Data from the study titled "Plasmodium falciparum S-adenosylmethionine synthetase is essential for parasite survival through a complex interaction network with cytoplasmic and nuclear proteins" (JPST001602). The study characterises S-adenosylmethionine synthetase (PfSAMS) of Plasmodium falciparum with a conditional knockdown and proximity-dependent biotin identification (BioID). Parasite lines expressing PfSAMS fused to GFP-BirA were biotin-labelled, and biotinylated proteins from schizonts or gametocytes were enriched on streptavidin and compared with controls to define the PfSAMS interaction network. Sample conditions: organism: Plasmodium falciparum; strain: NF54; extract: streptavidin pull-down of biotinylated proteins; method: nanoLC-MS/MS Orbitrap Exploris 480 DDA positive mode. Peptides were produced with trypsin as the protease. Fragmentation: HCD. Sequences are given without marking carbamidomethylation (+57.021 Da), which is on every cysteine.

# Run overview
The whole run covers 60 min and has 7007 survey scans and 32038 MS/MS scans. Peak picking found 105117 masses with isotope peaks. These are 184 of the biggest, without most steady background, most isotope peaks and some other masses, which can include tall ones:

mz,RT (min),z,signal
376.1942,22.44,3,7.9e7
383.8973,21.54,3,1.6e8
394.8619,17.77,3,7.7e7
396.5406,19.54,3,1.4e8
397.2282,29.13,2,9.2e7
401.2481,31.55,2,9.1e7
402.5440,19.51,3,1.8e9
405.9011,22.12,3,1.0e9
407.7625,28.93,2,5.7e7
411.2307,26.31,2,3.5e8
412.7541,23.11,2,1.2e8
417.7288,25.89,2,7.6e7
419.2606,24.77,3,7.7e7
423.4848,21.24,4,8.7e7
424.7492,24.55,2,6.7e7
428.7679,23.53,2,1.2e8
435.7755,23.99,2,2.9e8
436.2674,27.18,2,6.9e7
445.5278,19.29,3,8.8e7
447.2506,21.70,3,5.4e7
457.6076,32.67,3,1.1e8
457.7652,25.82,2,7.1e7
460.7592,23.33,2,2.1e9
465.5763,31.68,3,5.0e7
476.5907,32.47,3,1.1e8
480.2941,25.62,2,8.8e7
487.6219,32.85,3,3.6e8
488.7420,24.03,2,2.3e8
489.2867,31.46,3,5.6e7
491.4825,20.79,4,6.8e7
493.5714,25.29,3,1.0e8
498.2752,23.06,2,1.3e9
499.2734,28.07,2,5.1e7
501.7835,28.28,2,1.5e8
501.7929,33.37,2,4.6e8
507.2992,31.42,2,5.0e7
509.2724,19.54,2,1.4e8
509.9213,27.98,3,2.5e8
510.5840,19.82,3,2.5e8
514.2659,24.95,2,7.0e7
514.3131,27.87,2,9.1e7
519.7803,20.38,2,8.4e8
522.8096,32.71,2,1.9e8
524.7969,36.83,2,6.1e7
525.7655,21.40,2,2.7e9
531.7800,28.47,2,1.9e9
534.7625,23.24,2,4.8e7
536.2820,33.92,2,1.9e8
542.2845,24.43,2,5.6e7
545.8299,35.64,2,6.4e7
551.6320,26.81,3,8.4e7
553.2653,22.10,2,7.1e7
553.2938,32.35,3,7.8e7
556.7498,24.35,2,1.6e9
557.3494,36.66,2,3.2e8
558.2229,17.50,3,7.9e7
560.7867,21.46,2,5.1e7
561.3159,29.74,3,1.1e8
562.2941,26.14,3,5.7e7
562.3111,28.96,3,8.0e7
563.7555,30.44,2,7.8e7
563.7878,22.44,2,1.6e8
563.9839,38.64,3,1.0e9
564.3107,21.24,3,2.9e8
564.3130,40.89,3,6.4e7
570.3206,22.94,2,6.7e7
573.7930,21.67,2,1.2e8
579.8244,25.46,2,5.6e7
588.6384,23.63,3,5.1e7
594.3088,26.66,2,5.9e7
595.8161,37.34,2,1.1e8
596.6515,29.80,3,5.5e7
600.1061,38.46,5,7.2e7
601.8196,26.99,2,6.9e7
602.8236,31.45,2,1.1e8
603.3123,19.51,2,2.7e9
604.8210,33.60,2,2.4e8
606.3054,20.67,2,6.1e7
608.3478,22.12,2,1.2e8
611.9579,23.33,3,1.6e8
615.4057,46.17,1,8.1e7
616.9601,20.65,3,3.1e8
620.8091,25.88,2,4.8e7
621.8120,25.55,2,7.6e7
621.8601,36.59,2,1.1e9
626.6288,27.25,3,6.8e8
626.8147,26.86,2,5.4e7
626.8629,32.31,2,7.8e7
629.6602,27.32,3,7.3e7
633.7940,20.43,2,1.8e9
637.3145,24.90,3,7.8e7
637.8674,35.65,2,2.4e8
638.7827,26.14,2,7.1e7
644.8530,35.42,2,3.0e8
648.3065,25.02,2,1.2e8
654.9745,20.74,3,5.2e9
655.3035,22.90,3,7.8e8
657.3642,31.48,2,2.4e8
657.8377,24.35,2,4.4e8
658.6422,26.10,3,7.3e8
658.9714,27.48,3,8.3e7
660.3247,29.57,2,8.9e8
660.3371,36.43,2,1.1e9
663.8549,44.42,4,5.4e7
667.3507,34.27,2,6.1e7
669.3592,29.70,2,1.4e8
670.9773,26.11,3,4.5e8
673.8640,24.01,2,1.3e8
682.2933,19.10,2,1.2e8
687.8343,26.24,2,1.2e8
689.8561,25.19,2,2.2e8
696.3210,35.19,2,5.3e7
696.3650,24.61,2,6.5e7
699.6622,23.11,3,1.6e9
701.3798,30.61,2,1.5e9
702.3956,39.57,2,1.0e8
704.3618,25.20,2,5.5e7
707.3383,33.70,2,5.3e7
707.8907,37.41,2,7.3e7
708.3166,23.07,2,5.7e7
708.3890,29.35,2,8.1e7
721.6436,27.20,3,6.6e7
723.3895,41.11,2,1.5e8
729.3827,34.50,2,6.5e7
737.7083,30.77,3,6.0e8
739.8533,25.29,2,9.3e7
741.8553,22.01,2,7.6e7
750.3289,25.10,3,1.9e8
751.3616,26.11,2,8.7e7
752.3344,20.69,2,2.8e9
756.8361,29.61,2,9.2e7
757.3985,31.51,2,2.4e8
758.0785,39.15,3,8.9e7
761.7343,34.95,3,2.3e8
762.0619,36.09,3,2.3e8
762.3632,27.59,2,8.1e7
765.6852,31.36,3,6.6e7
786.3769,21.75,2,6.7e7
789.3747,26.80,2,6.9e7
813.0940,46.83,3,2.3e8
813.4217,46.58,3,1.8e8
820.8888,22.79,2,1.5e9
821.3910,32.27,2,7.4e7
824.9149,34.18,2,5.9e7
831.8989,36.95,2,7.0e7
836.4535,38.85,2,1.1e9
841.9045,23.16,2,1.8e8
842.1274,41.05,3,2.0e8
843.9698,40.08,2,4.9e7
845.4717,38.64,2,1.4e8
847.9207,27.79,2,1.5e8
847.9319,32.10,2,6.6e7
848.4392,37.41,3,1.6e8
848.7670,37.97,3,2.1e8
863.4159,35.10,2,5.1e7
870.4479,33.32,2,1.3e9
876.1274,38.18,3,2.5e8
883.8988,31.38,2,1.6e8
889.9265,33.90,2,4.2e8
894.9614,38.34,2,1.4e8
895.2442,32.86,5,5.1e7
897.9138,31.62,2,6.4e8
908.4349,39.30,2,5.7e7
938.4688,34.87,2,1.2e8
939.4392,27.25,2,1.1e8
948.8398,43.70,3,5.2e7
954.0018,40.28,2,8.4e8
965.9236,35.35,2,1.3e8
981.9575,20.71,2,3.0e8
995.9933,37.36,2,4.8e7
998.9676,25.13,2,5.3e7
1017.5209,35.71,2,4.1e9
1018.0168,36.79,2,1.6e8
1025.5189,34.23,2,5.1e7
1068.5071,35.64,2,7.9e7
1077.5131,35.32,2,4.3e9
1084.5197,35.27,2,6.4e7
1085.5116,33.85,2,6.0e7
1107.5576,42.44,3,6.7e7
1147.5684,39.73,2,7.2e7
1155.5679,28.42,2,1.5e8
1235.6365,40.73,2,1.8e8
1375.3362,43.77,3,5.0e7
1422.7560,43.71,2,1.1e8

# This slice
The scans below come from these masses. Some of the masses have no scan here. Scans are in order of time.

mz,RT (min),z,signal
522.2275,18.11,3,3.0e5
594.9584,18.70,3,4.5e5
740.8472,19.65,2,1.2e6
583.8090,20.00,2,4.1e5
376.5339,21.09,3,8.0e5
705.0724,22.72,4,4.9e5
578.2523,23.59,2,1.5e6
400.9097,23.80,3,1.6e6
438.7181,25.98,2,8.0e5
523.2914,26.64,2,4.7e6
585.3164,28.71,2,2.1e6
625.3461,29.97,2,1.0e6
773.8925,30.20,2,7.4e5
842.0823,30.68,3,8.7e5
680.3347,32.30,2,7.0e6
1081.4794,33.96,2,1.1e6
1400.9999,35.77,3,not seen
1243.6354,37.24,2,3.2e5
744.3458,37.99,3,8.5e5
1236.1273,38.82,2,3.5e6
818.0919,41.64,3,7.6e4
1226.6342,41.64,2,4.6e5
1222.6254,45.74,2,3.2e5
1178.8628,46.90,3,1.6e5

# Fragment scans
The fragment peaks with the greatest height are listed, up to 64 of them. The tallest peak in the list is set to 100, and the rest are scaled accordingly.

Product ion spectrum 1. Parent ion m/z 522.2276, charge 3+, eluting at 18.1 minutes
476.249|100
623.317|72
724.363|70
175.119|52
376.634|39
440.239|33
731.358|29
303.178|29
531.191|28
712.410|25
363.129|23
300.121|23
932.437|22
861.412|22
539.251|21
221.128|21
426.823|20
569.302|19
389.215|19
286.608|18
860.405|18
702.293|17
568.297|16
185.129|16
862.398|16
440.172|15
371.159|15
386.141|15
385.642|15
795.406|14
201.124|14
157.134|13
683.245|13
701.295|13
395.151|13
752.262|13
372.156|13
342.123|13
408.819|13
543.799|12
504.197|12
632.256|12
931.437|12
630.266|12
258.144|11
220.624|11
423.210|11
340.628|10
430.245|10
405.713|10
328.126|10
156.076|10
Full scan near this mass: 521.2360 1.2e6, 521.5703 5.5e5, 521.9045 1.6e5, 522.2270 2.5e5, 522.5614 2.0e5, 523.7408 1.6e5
Peak annotations:
476.249	y4+
623.317	y5+
724.363	y6+
175.119	y1+
376.634	b6-H2O++
389.215	y3+
385.642	b6++
795.406	y7+
683.245	b5+
395.151	b3+
752.262	b6-H2O+
342.123	b5++
Rank 1: CPHCQSATFSVDR - 99%

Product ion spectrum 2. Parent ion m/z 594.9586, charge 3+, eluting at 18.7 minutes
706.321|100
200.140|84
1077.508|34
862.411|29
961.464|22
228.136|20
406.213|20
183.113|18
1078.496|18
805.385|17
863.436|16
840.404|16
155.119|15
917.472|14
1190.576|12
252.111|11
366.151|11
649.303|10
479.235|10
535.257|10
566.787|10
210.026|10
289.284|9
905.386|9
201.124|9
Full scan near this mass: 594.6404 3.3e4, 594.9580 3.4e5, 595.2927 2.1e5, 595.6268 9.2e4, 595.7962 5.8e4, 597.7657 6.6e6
Peak annotations:
706.321	y6+
200.140	a2+
1077.508	y10+
862.411	y8+
961.464	b9-NH3+
228.136	b2+
406.213	y3+
183.113	LS-H2O internal
805.385	y7+
1190.576	y11+
252.111	NH internal
366.151	NNH internal
649.303	y5+
479.235	LNNH internal
535.257	y4+
201.124	LS internal
Rank 1: NLNNHLSQGVGNECVK - 99%

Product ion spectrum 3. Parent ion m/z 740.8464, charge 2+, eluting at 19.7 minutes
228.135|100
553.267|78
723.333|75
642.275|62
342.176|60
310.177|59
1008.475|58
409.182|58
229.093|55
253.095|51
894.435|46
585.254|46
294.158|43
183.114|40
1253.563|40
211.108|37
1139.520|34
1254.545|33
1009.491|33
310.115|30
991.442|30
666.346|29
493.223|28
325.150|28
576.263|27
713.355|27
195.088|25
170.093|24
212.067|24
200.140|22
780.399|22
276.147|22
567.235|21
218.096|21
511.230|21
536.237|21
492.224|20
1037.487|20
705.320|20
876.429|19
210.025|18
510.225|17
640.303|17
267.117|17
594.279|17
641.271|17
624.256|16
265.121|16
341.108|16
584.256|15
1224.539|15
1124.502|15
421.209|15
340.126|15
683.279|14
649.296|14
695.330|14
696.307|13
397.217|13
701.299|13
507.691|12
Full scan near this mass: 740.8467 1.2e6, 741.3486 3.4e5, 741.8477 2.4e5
Peak annotations:
228.135	b2+
553.267	y4+
342.176	b3+
310.177	y2+
1008.475	y8+
894.435	y7+
1253.563	y10+
211.108	b2-NH3+
1139.520	y9+
991.442	y8-NH3+
666.346	y5+
325.150	b3-NH3+
200.140	a2+
780.399	y6+
536.237	y4-NH3+
876.429	y7-H2O+
421.209	y3-H2O+
701.299	b6+
Rank 1: LNNMNNNINEYK - 99%

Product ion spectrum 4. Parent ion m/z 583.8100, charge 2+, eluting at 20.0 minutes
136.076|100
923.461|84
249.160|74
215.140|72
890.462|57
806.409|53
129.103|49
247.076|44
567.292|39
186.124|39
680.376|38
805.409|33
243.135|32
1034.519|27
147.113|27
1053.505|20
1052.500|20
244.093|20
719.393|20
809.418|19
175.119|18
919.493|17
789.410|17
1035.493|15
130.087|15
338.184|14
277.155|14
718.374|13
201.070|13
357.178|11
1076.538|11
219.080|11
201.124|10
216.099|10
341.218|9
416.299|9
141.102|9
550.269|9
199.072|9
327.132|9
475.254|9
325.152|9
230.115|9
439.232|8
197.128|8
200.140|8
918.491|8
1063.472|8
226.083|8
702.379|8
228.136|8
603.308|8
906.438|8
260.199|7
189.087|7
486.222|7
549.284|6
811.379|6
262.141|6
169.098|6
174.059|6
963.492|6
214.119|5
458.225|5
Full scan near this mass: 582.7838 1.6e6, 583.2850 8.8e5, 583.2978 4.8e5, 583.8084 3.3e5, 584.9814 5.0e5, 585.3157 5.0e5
Peak annotations:
136.076	imm Y
249.160	a2+
890.462	y8+
806.409	b7+
129.103	y1-H2O+
147.113	y1+
789.410	y7+
130.087	y1-NH3+
277.155	b2+
475.254	y4+
702.379	y6+
603.308	y5+
262.141	y2+
458.225	y4-NH3+
Rank 1: YITSVQNVDK - 99%

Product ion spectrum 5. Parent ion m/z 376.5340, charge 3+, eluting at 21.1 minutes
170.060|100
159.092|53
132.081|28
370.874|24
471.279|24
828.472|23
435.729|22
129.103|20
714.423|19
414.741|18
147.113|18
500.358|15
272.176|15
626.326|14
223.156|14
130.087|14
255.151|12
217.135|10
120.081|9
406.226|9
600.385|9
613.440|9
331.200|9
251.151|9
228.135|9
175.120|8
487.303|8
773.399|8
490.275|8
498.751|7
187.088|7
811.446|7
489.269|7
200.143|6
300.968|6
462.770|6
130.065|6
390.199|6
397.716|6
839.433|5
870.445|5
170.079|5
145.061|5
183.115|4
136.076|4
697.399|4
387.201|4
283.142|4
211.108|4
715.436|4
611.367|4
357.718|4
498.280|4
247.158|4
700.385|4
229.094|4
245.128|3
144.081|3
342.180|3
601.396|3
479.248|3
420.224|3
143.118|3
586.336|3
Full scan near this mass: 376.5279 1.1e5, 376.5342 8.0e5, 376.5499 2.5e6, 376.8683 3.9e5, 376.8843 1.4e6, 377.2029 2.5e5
Peak annotations:
435.729	y7++
129.103	y1-H2O+
147.113	y1+
626.326	y5+
130.087	y1-NH3+
120.081	imm F
773.399	y6+
498.751	y9-H2O++
187.088	y3-NH3++
489.269	y4+
390.199	y3+
870.445	y7+
387.201	y6++
479.248	y8++
143.118	a2+
Rank 1: IGSPFHVNEK - 99%

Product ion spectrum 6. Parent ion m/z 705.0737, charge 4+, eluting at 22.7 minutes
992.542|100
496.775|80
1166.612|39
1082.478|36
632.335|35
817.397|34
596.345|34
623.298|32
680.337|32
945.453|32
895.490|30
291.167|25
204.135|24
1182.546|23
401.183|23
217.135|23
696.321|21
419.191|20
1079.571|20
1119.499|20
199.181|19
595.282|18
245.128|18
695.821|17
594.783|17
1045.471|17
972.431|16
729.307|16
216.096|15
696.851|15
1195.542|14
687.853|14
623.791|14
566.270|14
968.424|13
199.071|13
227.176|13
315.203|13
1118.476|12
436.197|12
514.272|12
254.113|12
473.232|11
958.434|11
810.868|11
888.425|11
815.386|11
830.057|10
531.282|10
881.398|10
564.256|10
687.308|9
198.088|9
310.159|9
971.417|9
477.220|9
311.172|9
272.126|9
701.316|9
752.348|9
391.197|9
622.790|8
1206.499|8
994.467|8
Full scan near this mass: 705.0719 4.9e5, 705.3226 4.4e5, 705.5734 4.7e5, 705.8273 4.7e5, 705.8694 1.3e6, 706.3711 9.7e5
Peak annotations:
1119.499	y9+
972.431	y8+
1195.542	y20++
199.071	b2-H2O+
514.272	y4+
971.417	b9+
Rank 1: DTNPNSVDQNIEENKFEDVDHTTR - 90%
Probably co-isolated: FPSSPPTTPPSPAK [z=2] - b2+ 245.128, y3+ 315.203, b4+ 419.191, b8+ 815.386, y9+ 895.490, y10+ 992.542, y11+ 1079.571

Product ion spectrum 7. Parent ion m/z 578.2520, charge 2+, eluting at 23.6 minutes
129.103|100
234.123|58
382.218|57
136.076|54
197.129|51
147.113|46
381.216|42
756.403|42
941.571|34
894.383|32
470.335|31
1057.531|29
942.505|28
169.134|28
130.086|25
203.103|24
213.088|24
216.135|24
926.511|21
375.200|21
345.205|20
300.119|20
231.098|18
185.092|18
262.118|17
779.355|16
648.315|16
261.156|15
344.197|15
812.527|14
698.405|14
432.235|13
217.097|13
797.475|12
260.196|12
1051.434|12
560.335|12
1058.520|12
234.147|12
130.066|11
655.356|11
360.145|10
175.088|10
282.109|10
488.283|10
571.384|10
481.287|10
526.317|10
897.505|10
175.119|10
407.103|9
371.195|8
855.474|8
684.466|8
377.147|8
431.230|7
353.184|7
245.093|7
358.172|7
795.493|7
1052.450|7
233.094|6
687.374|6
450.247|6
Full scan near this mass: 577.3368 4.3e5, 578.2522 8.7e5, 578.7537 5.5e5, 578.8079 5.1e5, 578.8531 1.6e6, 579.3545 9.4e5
Peak annotations:
129.103	y1-H2O+
234.123	a2+
147.113	y1+
894.383	y7+
130.086	y1-NH3+
375.200	y3+
262.118	b2+
779.355	y6+
648.315	y5+
261.156	y2+
488.283	y4+
377.147	b3+
245.093	b2-NH3+
358.172	y3-NH3+
Rank 1: NFDMCINNK - 99%

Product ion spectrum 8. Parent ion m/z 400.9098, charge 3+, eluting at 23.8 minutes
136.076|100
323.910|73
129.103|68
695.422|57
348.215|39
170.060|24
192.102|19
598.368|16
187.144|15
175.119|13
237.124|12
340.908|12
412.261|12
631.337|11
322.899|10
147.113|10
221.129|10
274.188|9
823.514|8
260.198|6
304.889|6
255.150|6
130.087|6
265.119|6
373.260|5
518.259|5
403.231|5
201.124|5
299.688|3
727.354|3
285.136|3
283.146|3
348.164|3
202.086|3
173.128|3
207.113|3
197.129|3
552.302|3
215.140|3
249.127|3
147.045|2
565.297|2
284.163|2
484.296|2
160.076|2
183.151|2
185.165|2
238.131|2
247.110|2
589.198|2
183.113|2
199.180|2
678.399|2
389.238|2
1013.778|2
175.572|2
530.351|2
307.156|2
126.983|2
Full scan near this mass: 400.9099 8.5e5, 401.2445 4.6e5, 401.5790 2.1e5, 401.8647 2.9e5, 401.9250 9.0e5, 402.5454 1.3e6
Peak annotations:
136.076	imm Y
695.422	y6+
348.215	y6++
598.368	y5+
187.144	TI-CO internal
175.119	y1+
237.124	a2+
412.261	y7++
274.188	y2+
823.514	y7+
265.119	b2+
373.260	y3+
299.688	y5++
197.129	TI-H2O internal
215.140	TI internal
247.110	b2-H2O+
678.399	y6-NH3+
Rank 1: YTIKPPQVVR - 99%

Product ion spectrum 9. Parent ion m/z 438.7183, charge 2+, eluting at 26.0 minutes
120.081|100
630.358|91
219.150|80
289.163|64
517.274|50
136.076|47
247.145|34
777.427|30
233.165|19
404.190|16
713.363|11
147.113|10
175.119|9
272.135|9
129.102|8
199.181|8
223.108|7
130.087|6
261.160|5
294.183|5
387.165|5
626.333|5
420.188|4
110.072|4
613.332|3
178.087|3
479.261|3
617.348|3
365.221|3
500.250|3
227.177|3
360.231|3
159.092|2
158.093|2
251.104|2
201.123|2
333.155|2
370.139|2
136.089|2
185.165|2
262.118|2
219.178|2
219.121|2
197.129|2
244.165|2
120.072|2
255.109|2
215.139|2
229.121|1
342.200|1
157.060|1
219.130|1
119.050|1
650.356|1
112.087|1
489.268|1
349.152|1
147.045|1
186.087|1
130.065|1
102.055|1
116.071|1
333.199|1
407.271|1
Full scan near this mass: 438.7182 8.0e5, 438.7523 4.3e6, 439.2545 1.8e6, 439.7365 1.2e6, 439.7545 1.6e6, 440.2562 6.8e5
Peak annotations:
120.081	imm F
136.076	imm Y
713.363	y6+
147.113	y1+
129.102	y1-H2O+
223.108	a2+
130.087	y1-NH3+
294.183	y2+
626.333	y5+
420.188	SFNA internal
479.261	y4+
365.221	y3+
251.104	b2+
333.155	FNA internal
349.152	SFN internal
Rank 1: YSFNAFK - 99%
Probably co-isolated: VFIIDNR [z=2] - y1+ 175.119, b2+ 247.145, y2+ 289.163, b3+ 360.231, y3+ 404.190, y4+ 517.274, y5+ 630.358, y6+ 777.427

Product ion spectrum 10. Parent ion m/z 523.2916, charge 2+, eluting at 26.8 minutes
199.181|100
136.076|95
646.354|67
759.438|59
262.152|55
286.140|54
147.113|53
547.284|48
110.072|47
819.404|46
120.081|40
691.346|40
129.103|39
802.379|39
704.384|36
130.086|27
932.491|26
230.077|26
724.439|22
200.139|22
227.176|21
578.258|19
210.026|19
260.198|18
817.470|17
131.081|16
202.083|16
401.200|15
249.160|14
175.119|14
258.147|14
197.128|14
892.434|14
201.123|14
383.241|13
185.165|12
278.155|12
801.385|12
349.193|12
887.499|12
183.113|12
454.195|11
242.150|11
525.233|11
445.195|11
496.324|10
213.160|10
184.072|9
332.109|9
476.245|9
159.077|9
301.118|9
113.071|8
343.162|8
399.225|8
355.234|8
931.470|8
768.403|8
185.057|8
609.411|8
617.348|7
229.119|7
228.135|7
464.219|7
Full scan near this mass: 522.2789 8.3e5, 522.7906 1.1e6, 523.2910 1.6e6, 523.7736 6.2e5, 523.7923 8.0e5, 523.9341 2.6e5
Peak annotations:
199.181	a2+
147.113	y1+
819.404	y7+
691.346	y6+
129.103	y1-H2O+
802.379	y7-NH3+
130.086	y1-NH3+
932.491	y8+
227.176	b2+
578.258	y5+
401.200	y7-H2O++
278.155	y2+
801.385	y7-H2O+
349.193	y3+
301.118	NDA internal
343.162	IND internal
355.234	b3+
464.219	y4+
Rank 1: LLQINDAMK - 99%
Probably co-isolated: DGIIVAVDSR [z=2] - y1+ 175.119, y2+ 262.152, b3+ 286.140, b4+ 399.225, y4+ 476.245, y5+ 547.284, y6+ 646.354, y7+ 759.438

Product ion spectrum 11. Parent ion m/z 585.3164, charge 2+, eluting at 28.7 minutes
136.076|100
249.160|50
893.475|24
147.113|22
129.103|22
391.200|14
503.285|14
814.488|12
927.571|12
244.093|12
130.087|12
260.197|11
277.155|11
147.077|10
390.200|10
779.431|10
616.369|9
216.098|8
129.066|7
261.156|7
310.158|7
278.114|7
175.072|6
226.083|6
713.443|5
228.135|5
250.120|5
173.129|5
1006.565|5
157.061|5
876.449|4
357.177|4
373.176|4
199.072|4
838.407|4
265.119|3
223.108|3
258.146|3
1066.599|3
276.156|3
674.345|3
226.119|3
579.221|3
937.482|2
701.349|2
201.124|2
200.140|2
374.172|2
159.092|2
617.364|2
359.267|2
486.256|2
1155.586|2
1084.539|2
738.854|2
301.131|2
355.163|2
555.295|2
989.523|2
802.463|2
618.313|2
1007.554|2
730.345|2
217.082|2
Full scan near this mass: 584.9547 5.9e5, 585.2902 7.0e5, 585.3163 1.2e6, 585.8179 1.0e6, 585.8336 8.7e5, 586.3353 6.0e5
Peak annotations:
136.076	imm Y
249.160	a2+
893.475	y7+
147.113	y1+
129.103	y1-H2O+
391.200	b3+
503.285	y4+
244.093	NE internal
130.087	y1-NH3+
277.155	b2+
390.200	y3+
779.431	y6+
616.369	y5+
216.098	NE-CO internal
278.114	NY internal
226.083	NE-H2O internal
228.135	LN internal
250.120	NY-CO internal
1006.565	y8+
357.177	LNE internal
373.176	y3-NH3+
258.146	y2-H2O+
276.156	y2+
200.140	LN-CO internal
374.172	b3-NH3+
486.256	y4-NH3+
Rank 1: YLNYILNEK - 99%
Probably co-isolated: SSSSSYAFVHYYDLK [z=3] - b2+ 175.072, y2+ 260.197, y5+ 701.349, y6+ 838.407, y7+ 937.482, y9+ 1155.586

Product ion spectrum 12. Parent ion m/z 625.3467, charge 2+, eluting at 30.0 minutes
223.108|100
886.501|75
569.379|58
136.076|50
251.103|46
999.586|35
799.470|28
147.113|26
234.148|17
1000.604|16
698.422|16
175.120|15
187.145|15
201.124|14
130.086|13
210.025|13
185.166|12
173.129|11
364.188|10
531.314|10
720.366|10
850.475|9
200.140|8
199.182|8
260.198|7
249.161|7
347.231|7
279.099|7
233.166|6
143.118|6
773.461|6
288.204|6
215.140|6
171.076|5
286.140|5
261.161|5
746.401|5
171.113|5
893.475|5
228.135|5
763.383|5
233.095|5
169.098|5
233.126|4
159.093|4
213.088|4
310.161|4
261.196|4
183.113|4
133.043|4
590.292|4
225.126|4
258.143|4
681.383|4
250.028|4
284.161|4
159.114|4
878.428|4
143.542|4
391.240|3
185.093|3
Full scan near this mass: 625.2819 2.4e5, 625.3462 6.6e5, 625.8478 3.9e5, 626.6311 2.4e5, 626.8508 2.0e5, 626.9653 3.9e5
Peak annotations:
223.108	a2+
886.501	y8+
569.379	y5+
136.076	imm Y
251.103	b2+
999.586	y9+
799.470	y7+
698.422	y6+
175.120	y1+
201.124	LS internal
173.129	LS-CO internal
364.188	b3+
288.204	y2+
233.095	b2-H2O+
169.098	PA internal
183.113	LS-H2O internal
Rank 1: SYLSTEPAILR - 98%

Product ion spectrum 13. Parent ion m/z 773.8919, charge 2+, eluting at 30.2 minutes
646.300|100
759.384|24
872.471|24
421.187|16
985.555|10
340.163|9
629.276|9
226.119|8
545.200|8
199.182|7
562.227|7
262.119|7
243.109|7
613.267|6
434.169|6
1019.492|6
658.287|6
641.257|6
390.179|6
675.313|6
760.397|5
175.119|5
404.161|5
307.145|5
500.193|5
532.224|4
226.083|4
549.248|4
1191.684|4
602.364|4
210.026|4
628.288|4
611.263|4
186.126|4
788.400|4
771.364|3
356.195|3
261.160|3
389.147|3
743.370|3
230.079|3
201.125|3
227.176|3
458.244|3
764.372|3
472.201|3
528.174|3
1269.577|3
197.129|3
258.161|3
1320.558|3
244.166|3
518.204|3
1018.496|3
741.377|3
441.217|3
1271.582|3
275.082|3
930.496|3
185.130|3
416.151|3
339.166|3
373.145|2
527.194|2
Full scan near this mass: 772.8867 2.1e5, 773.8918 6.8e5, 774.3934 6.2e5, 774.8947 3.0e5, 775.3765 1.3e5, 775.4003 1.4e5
Peak annotations:
646.300	y5+
759.384	y6+
872.471	y7+
421.187	y3+
985.555	y8+
340.163	PQN internal
629.276	y5-NH3+
226.119	PQ internal
545.200	b5-NH3+
199.182	IL-CO internal
562.227	b5+
262.119	FN internal
243.109	NQ internal
434.169	b4+
658.287	b6-NH3+
390.179	FNQ internal
675.313	b6+
760.397	a7+
404.161	y3-NH3+
307.145	y2+
500.193	PQNC internal
532.224	y4-NH3+
549.248	y4+
788.400	b7+
771.364	b7-NH3+
356.195	NQI internal
227.176	IL internal
275.082	NC internal
Rank 1: GDFNQILLPQNCK - 99%

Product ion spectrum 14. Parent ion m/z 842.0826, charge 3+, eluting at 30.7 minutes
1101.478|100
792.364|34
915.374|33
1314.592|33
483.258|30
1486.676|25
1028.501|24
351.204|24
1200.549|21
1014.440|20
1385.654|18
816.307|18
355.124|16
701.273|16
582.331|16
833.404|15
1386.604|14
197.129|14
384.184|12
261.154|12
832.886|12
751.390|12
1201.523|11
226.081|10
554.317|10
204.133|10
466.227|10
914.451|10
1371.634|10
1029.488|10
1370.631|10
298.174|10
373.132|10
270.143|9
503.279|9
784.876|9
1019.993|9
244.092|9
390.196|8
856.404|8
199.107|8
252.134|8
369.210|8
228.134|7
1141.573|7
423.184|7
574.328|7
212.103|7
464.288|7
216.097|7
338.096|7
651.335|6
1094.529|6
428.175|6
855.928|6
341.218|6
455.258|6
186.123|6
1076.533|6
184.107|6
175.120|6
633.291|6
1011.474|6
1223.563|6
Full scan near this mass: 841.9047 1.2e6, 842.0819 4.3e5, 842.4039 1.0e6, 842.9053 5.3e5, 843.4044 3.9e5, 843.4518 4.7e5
Peak annotations:
355.124	b3-H2O+
261.154	y2+
226.081	b2-H2O+
914.451	y8-NH3+
373.132	b3+
503.279	y4+
1019.993	y17++
244.092	b2+
390.196	y3+
216.097	a2+
1094.529	y9+
855.928	y14++
1076.533	y18++
1011.474	b17++
1223.563	y10+
Rank 1: ENEINTIMLDKEYNNSIIENK - 90%

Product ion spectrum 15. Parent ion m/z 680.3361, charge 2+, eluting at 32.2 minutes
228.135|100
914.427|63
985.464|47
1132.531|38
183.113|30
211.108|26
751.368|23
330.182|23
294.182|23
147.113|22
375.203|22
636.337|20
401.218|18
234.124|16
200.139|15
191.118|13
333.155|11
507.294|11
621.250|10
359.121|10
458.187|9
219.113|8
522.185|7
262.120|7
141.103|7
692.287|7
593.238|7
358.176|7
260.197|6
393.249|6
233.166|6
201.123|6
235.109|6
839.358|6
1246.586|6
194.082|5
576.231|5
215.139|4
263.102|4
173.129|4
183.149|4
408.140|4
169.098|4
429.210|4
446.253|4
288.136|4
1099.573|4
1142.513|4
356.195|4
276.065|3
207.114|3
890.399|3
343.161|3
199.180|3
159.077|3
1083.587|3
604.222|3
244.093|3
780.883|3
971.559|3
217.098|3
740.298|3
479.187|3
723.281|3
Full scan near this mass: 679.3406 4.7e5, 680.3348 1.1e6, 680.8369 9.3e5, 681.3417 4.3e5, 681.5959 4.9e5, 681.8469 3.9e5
Peak annotations:
228.135	b2+
914.427	y7+
985.464	y8+
1132.531	y9+
211.108	b2-NH3+
751.368	y6+
294.182	y2+
147.113	y1+
375.203	b3+
636.337	y5+
234.124	NF-CO internal
200.139	a2+
191.118	FA-CO internal
333.155	NFA internal
507.294	y4+
359.121	DEN internal
458.187	DENV internal
219.113	FA internal
522.185	YDEN internal
262.120	NF internal
358.176	b3-NH3+
393.249	y3+
235.109	AY internal
1246.586	y10+
408.140	YDE internal
429.210	b4-NH3+
207.114	AY-CO internal
343.161	ENV internal
244.093	EN internal
Rank 1: LNFAYDENVFK - 99%

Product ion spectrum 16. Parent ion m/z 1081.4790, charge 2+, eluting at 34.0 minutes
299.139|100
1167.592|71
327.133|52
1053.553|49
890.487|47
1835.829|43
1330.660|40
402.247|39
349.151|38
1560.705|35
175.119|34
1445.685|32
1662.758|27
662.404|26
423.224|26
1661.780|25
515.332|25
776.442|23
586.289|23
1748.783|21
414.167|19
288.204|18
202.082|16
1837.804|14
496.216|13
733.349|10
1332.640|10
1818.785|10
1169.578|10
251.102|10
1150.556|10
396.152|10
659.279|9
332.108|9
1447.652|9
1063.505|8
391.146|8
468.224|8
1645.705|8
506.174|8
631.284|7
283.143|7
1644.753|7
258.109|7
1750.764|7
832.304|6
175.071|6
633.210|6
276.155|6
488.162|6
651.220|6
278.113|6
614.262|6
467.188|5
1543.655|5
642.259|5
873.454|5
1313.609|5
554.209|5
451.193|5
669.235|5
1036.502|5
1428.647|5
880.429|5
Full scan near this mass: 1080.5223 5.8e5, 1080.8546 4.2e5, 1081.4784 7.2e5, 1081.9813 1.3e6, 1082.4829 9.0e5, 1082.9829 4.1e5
Peak annotations:
299.139	a2+
1167.592	y9+
327.133	b2+
1053.553	y8+
890.487	y7+
1835.829	y15+
1330.660	y10+
402.247	y3+
1560.705	y12+
175.119	y1+
1445.685	y11+
662.404	y5+
1661.780	y13+
515.332	y4+
776.442	y6+
1748.783	y14+
414.167	b3+
288.204	y2+
1818.785	y15-NH3+
251.102	YS internal
1150.556	y9-NH3+
396.152	b3-H2O+
332.108	TDD internal
391.146	SSTD internal
1644.753	y13-NH3+
832.304	b7+
175.071	SS internal
278.113	YN internal
873.454	y7-NH3+
1428.647	y11-NH3+
Rank 1: YYSSTDDYNYNNFLNIR - 99%

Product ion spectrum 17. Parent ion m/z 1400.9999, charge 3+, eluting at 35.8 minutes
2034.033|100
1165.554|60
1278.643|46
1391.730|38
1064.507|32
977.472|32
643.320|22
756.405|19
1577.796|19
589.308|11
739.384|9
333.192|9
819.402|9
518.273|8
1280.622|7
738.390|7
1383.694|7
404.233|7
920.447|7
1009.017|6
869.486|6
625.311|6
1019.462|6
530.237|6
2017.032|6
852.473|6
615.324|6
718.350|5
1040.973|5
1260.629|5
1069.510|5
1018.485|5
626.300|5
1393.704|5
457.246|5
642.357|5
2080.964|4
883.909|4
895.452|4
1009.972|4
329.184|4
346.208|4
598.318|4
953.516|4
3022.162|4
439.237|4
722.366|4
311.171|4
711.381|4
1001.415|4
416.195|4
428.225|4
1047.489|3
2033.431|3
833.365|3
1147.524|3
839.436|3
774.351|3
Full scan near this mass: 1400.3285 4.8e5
Peak annotations: no ion series assigned
Rank 1: no reliable match

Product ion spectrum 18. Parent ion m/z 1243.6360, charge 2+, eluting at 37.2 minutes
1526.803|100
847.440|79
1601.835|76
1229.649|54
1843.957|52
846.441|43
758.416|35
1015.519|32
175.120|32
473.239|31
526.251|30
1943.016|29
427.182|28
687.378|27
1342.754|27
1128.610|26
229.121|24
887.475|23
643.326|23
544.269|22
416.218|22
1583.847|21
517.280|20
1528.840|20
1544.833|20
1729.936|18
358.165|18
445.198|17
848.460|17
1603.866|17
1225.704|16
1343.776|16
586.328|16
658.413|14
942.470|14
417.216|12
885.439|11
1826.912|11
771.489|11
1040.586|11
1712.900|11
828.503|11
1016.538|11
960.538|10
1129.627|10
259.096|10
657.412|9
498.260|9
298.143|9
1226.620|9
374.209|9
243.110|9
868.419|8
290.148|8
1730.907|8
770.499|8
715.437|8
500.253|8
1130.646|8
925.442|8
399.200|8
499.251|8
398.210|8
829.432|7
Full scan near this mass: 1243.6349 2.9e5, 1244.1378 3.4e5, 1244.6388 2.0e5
Peak annotations:
1526.803	y13-H2O+
1601.835	y14+
1229.649	y11+
1843.957	y16+
758.416	y7+
1015.519	y9+
175.120	y1+
526.251	b5-H2O+
1943.016	y17+
427.182	b4-H2O+
687.378	y6+
1342.754	y12+
1128.610	y10+
229.121	b2+
887.475	y8+
643.326	b6+
544.269	b5+
1583.847	y14-H2O+
517.280	y4+
1544.833	y13+
1729.936	y15+
358.165	b3+
445.198	b4+
942.470	b9+
417.216	W[+15.9949]IT internal
885.439	b8+
1826.912	y16-NH3+
1712.900	y15-NH3+
259.096	EE internal
243.110	NQ internal
868.419	b8-NH3+
290.148	y2+
500.253	y4-NH3+
925.442	b9-NH3+
399.200	VNQG internal
Rank 1: VEESVVNQGW[+15.9949]ITLQEAGINLDR - 90%

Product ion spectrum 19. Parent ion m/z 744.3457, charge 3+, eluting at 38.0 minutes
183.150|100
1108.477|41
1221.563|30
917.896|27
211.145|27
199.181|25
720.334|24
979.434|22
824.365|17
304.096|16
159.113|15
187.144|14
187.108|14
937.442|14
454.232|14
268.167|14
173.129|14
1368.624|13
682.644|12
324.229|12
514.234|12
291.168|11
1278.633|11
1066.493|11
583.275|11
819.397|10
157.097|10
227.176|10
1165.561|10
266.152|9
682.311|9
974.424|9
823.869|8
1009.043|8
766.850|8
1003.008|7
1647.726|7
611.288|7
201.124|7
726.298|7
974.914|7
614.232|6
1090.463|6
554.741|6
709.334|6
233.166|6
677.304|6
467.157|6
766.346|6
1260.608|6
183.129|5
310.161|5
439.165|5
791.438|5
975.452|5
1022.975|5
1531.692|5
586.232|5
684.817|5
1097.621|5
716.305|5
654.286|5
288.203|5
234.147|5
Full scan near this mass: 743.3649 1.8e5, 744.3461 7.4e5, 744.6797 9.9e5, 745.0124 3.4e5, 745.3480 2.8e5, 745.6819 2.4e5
Peak annotations:
183.150	PI-CO internal
1108.477	y9+
1221.563	y10+
917.896	y15++
211.145	PI internal
720.334	y6+
979.434	y8+
304.096	GMD internal
159.113	a2+
187.108	b2+
454.232	y4+
268.167	PIG internal
1368.624	y11+
682.644	y17+++ M+1
514.234	PIGMD internal
291.168	y3+
1066.493	y18++
583.275	y5+
819.397	y7+
266.152	b3-H2O+
682.311	y17+++
974.424	y16++
823.869	y13++
766.850	y12++ M+1
611.288	y10++
1090.463	y9-H2O+
554.741	y9++
766.346	y12++
1022.975	y17++
1531.692	y12+
684.817	y11++
234.147	y2+
Rank 1: VSPIGMDYFIECVHEYGSK - 99%

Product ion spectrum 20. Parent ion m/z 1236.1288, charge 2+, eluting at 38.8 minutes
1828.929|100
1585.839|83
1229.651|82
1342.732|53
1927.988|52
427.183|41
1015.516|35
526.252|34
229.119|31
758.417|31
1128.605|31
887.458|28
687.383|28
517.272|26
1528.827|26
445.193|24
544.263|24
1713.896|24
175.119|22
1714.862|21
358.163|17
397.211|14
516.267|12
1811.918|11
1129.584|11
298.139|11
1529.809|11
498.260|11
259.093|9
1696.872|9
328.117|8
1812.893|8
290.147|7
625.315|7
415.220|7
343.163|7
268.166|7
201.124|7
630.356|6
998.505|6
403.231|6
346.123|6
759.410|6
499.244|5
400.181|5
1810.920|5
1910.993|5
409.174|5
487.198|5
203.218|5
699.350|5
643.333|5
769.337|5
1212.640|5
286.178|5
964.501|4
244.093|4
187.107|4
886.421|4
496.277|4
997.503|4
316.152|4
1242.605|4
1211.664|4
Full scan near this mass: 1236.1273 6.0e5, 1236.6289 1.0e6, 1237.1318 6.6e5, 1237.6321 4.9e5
Against scan 18, the neutral mass is about 15.01 Da lighter. Shared peaks include that scan's y4+, y6+, y7+, y8+, y9+, y10+, y11+ and y12+. Moved by the same mass: scan 18's y16+ to 1828.929, y17+ to 1927.988.
Peak annotations:
1828.929	y16+
1585.839	y14+
1229.651	y11+
1342.732	y12+
1927.988	y17+
427.183	b4-H2O+
1015.516	y9+
526.252	b5-H2O+
229.119	b2+
758.417	y7+
1128.605	y10+
887.458	y8+
687.383	y6+
517.272	y4+
1528.827	y13+
445.193	b4+
544.263	b5+
1713.896	y15+
175.119	y1+
358.163	b3+
516.267	a5+
1811.918	y16-NH3+
298.139	ESV-H2O internal
259.093	EE internal
1696.872	y15-NH3+
328.117	EES-H2O internal
290.147	y2+
625.315	b6-H2O+
415.220	ESVV internal
343.163	VN[+0.9840]Q internal
268.166	SVV-H2O internal
201.124	a2+
630.356	y5+
998.505	y9-NH3+
403.231	y3+
346.123	EES internal
400.181	VN[+0.9840]QG internal
1810.920	y16-H2O+
487.198	N[+0.9840]QGW internal
643.333	b6+
1212.640	y11-NH3+
286.178	SVV internal
964.501	y17++
244.093	N[+0.9840]Q internal
187.107	SV internal
886.421	b8+
997.503	y9-H2O+
316.152	ESV internal
1242.605	b11+
Rank 1: VEESVVN[+0.9840]QGWITLQEAGINLDR - 90%; else VEESVVNQ[+0.9840]GWITLQEAGINLDR - 5%
These differ only in where the modification sits.

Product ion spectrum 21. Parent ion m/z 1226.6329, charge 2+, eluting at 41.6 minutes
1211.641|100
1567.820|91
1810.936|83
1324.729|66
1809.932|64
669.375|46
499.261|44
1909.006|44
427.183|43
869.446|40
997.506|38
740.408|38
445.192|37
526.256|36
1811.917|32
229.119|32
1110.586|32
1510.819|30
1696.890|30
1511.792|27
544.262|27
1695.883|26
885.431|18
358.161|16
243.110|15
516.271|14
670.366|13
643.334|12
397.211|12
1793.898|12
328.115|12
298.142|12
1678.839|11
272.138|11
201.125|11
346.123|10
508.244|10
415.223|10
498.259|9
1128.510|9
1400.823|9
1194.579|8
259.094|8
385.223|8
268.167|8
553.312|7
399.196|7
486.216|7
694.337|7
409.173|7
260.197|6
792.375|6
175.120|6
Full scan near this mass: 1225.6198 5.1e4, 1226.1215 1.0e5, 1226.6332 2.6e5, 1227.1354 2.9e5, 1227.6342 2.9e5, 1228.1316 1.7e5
Against scan 20, the neutral mass is about 18.99 Da lighter. The peaks in common include that scan's b2+, b3+, b4+, b5+, b6+ and y1+. Shifted by that mass: that scan's y16+ to 1809.932, y17+ to 1909.006.
Peak annotations:
1211.641	y11+
1567.820	y14+
1810.936	y16+ M+1
1324.729	y12+
1809.932	y16+
669.375	y6+
499.261	y4+
1909.006	y17+
427.183	b4-H2O+
869.446	y8+
997.506	y9+
740.408	y7+
445.192	b4+
526.256	b5-H2O+
229.119	b2+
1110.586	y10+
1510.819	y13+
1696.890	y15+ M+1
544.262	b5+
1695.883	y15+
885.431	b8+
358.161	b3+
243.110	NQ internal
516.271	a5+
643.334	b6+
328.115	EES-H2O internal
1678.839	y15-NH3+
272.138	y2+
201.125	a2+
346.123	EES internal
415.223	ESVV internal
1128.510	b10+
259.094	EE internal
385.223	y3+
175.120	y1+
Rank 1: VEESVVNQGWITLQEAGINLD[-18.0106]R - 90%

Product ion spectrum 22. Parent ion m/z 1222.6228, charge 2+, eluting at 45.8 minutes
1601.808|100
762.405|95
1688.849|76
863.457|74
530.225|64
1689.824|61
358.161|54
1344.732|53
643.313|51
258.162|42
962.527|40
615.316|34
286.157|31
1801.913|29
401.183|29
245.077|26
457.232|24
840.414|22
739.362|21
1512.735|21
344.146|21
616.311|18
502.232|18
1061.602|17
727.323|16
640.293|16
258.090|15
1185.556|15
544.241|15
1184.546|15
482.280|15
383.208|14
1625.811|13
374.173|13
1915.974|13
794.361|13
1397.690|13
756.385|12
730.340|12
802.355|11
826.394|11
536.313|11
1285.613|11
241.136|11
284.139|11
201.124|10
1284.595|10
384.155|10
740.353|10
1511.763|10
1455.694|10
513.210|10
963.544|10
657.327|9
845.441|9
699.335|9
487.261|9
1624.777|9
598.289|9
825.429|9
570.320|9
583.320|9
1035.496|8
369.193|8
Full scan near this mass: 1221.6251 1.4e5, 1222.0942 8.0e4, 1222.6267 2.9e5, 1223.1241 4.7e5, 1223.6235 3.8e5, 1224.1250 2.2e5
Peak annotations:
1601.808	y13+
762.405	y6+
1688.849	y14+
863.457	y7+
530.225	b4+
358.161	DEI internal
1344.732	y11+
643.313	b5+
258.162	a2+
962.527	y8+
615.316	a5+
286.157	b2+
1801.913	y15+
401.183	b3+
245.077	DE internal
457.232	VDEI internal
739.362	PCPWVV internal
344.146	VDE internal
502.232	a4+
1061.602	y9+
640.293	PCPWV internal
258.090	PC internal
482.280	PWVV internal
383.208	PWV internal
374.173	PEF internal
756.385	b6+
536.313	y4+
284.139	PW internal
201.124	IS internal
845.441	y7-H2O+
487.261	PEFL internal
825.429	b7-H2O+
Rank 1: WVDEIISPCPWVVTPEFLEK - 99%

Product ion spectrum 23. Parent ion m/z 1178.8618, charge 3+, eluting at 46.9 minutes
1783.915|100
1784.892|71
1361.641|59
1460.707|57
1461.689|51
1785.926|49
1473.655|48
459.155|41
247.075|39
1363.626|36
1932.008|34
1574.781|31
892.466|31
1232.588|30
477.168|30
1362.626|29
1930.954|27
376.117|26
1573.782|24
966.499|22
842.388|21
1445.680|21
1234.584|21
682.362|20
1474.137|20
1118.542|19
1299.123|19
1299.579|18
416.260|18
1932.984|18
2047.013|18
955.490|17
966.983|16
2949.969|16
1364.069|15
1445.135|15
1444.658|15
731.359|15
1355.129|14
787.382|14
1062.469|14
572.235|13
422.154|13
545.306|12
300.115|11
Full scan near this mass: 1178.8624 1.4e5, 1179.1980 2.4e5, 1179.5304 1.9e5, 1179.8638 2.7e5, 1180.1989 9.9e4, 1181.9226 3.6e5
Peak annotations:
1783.915	y14+
1361.641	y10+
1460.707	y11+
459.155	b4-H2O+
247.075	b2+
1574.781	y12+ M+1
892.466	y14++
1232.588	y9+
477.168	b4+
1930.954	y15+
376.117	b3+
1573.782	y12+
842.388	y6+
682.362	y5+
1118.542	y8+
416.260	y3+
955.490	y7+
1444.658	y22++
787.382	y12++
572.235	b5-H2O+
422.154	YEE internal
545.306	y4+
Rank 1: DMETLGYEECNFDFPIIVENYLCHEQIR - 99%

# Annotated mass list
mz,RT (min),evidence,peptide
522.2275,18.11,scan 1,CPHCQSATFSVDR
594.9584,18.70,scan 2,NLNNHLSQGVGNECVK
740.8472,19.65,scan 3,LNNMNNNINEYK
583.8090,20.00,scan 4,YITSVQNVDK
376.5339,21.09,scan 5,IGSPFHVNEK
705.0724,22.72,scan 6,DTNPNSVDQNIEENKFEDVDHTTR
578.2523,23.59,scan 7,NFDMCINNK
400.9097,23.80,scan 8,YTIKPPQVVR
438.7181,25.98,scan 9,YSFNAFK
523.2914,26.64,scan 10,LLQINDAMK
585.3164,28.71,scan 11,YLNYILNEK
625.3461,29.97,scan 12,SYLSTEPAILR
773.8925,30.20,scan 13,GDFNQILLPQNCK
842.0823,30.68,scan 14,ENEINTIMLDKEYNNSIIENK
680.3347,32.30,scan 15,LNFAYDENVFK
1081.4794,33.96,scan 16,YYSSTDDYNYNNFLNIR
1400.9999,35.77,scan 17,no label
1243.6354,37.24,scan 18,VEESVVNQGW[+15.9949]ITLQEAGINLDR
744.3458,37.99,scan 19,VSPIGMDYFIECVHEYGSK
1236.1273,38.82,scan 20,VEESVVN[+0.9840]QGWITLQEAGINLDR (site uncertain)
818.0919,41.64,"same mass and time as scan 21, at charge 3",VEESVVNQGWITLQEAGINLD[-18.0106]R
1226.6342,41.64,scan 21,VEESVVNQGWITLQEAGINLD[-18.0106]R
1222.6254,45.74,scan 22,WVDEIISPCPWVVTPEFLEK
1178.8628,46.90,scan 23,DMETLGYEECNFDFPIIVENYLCHEQIR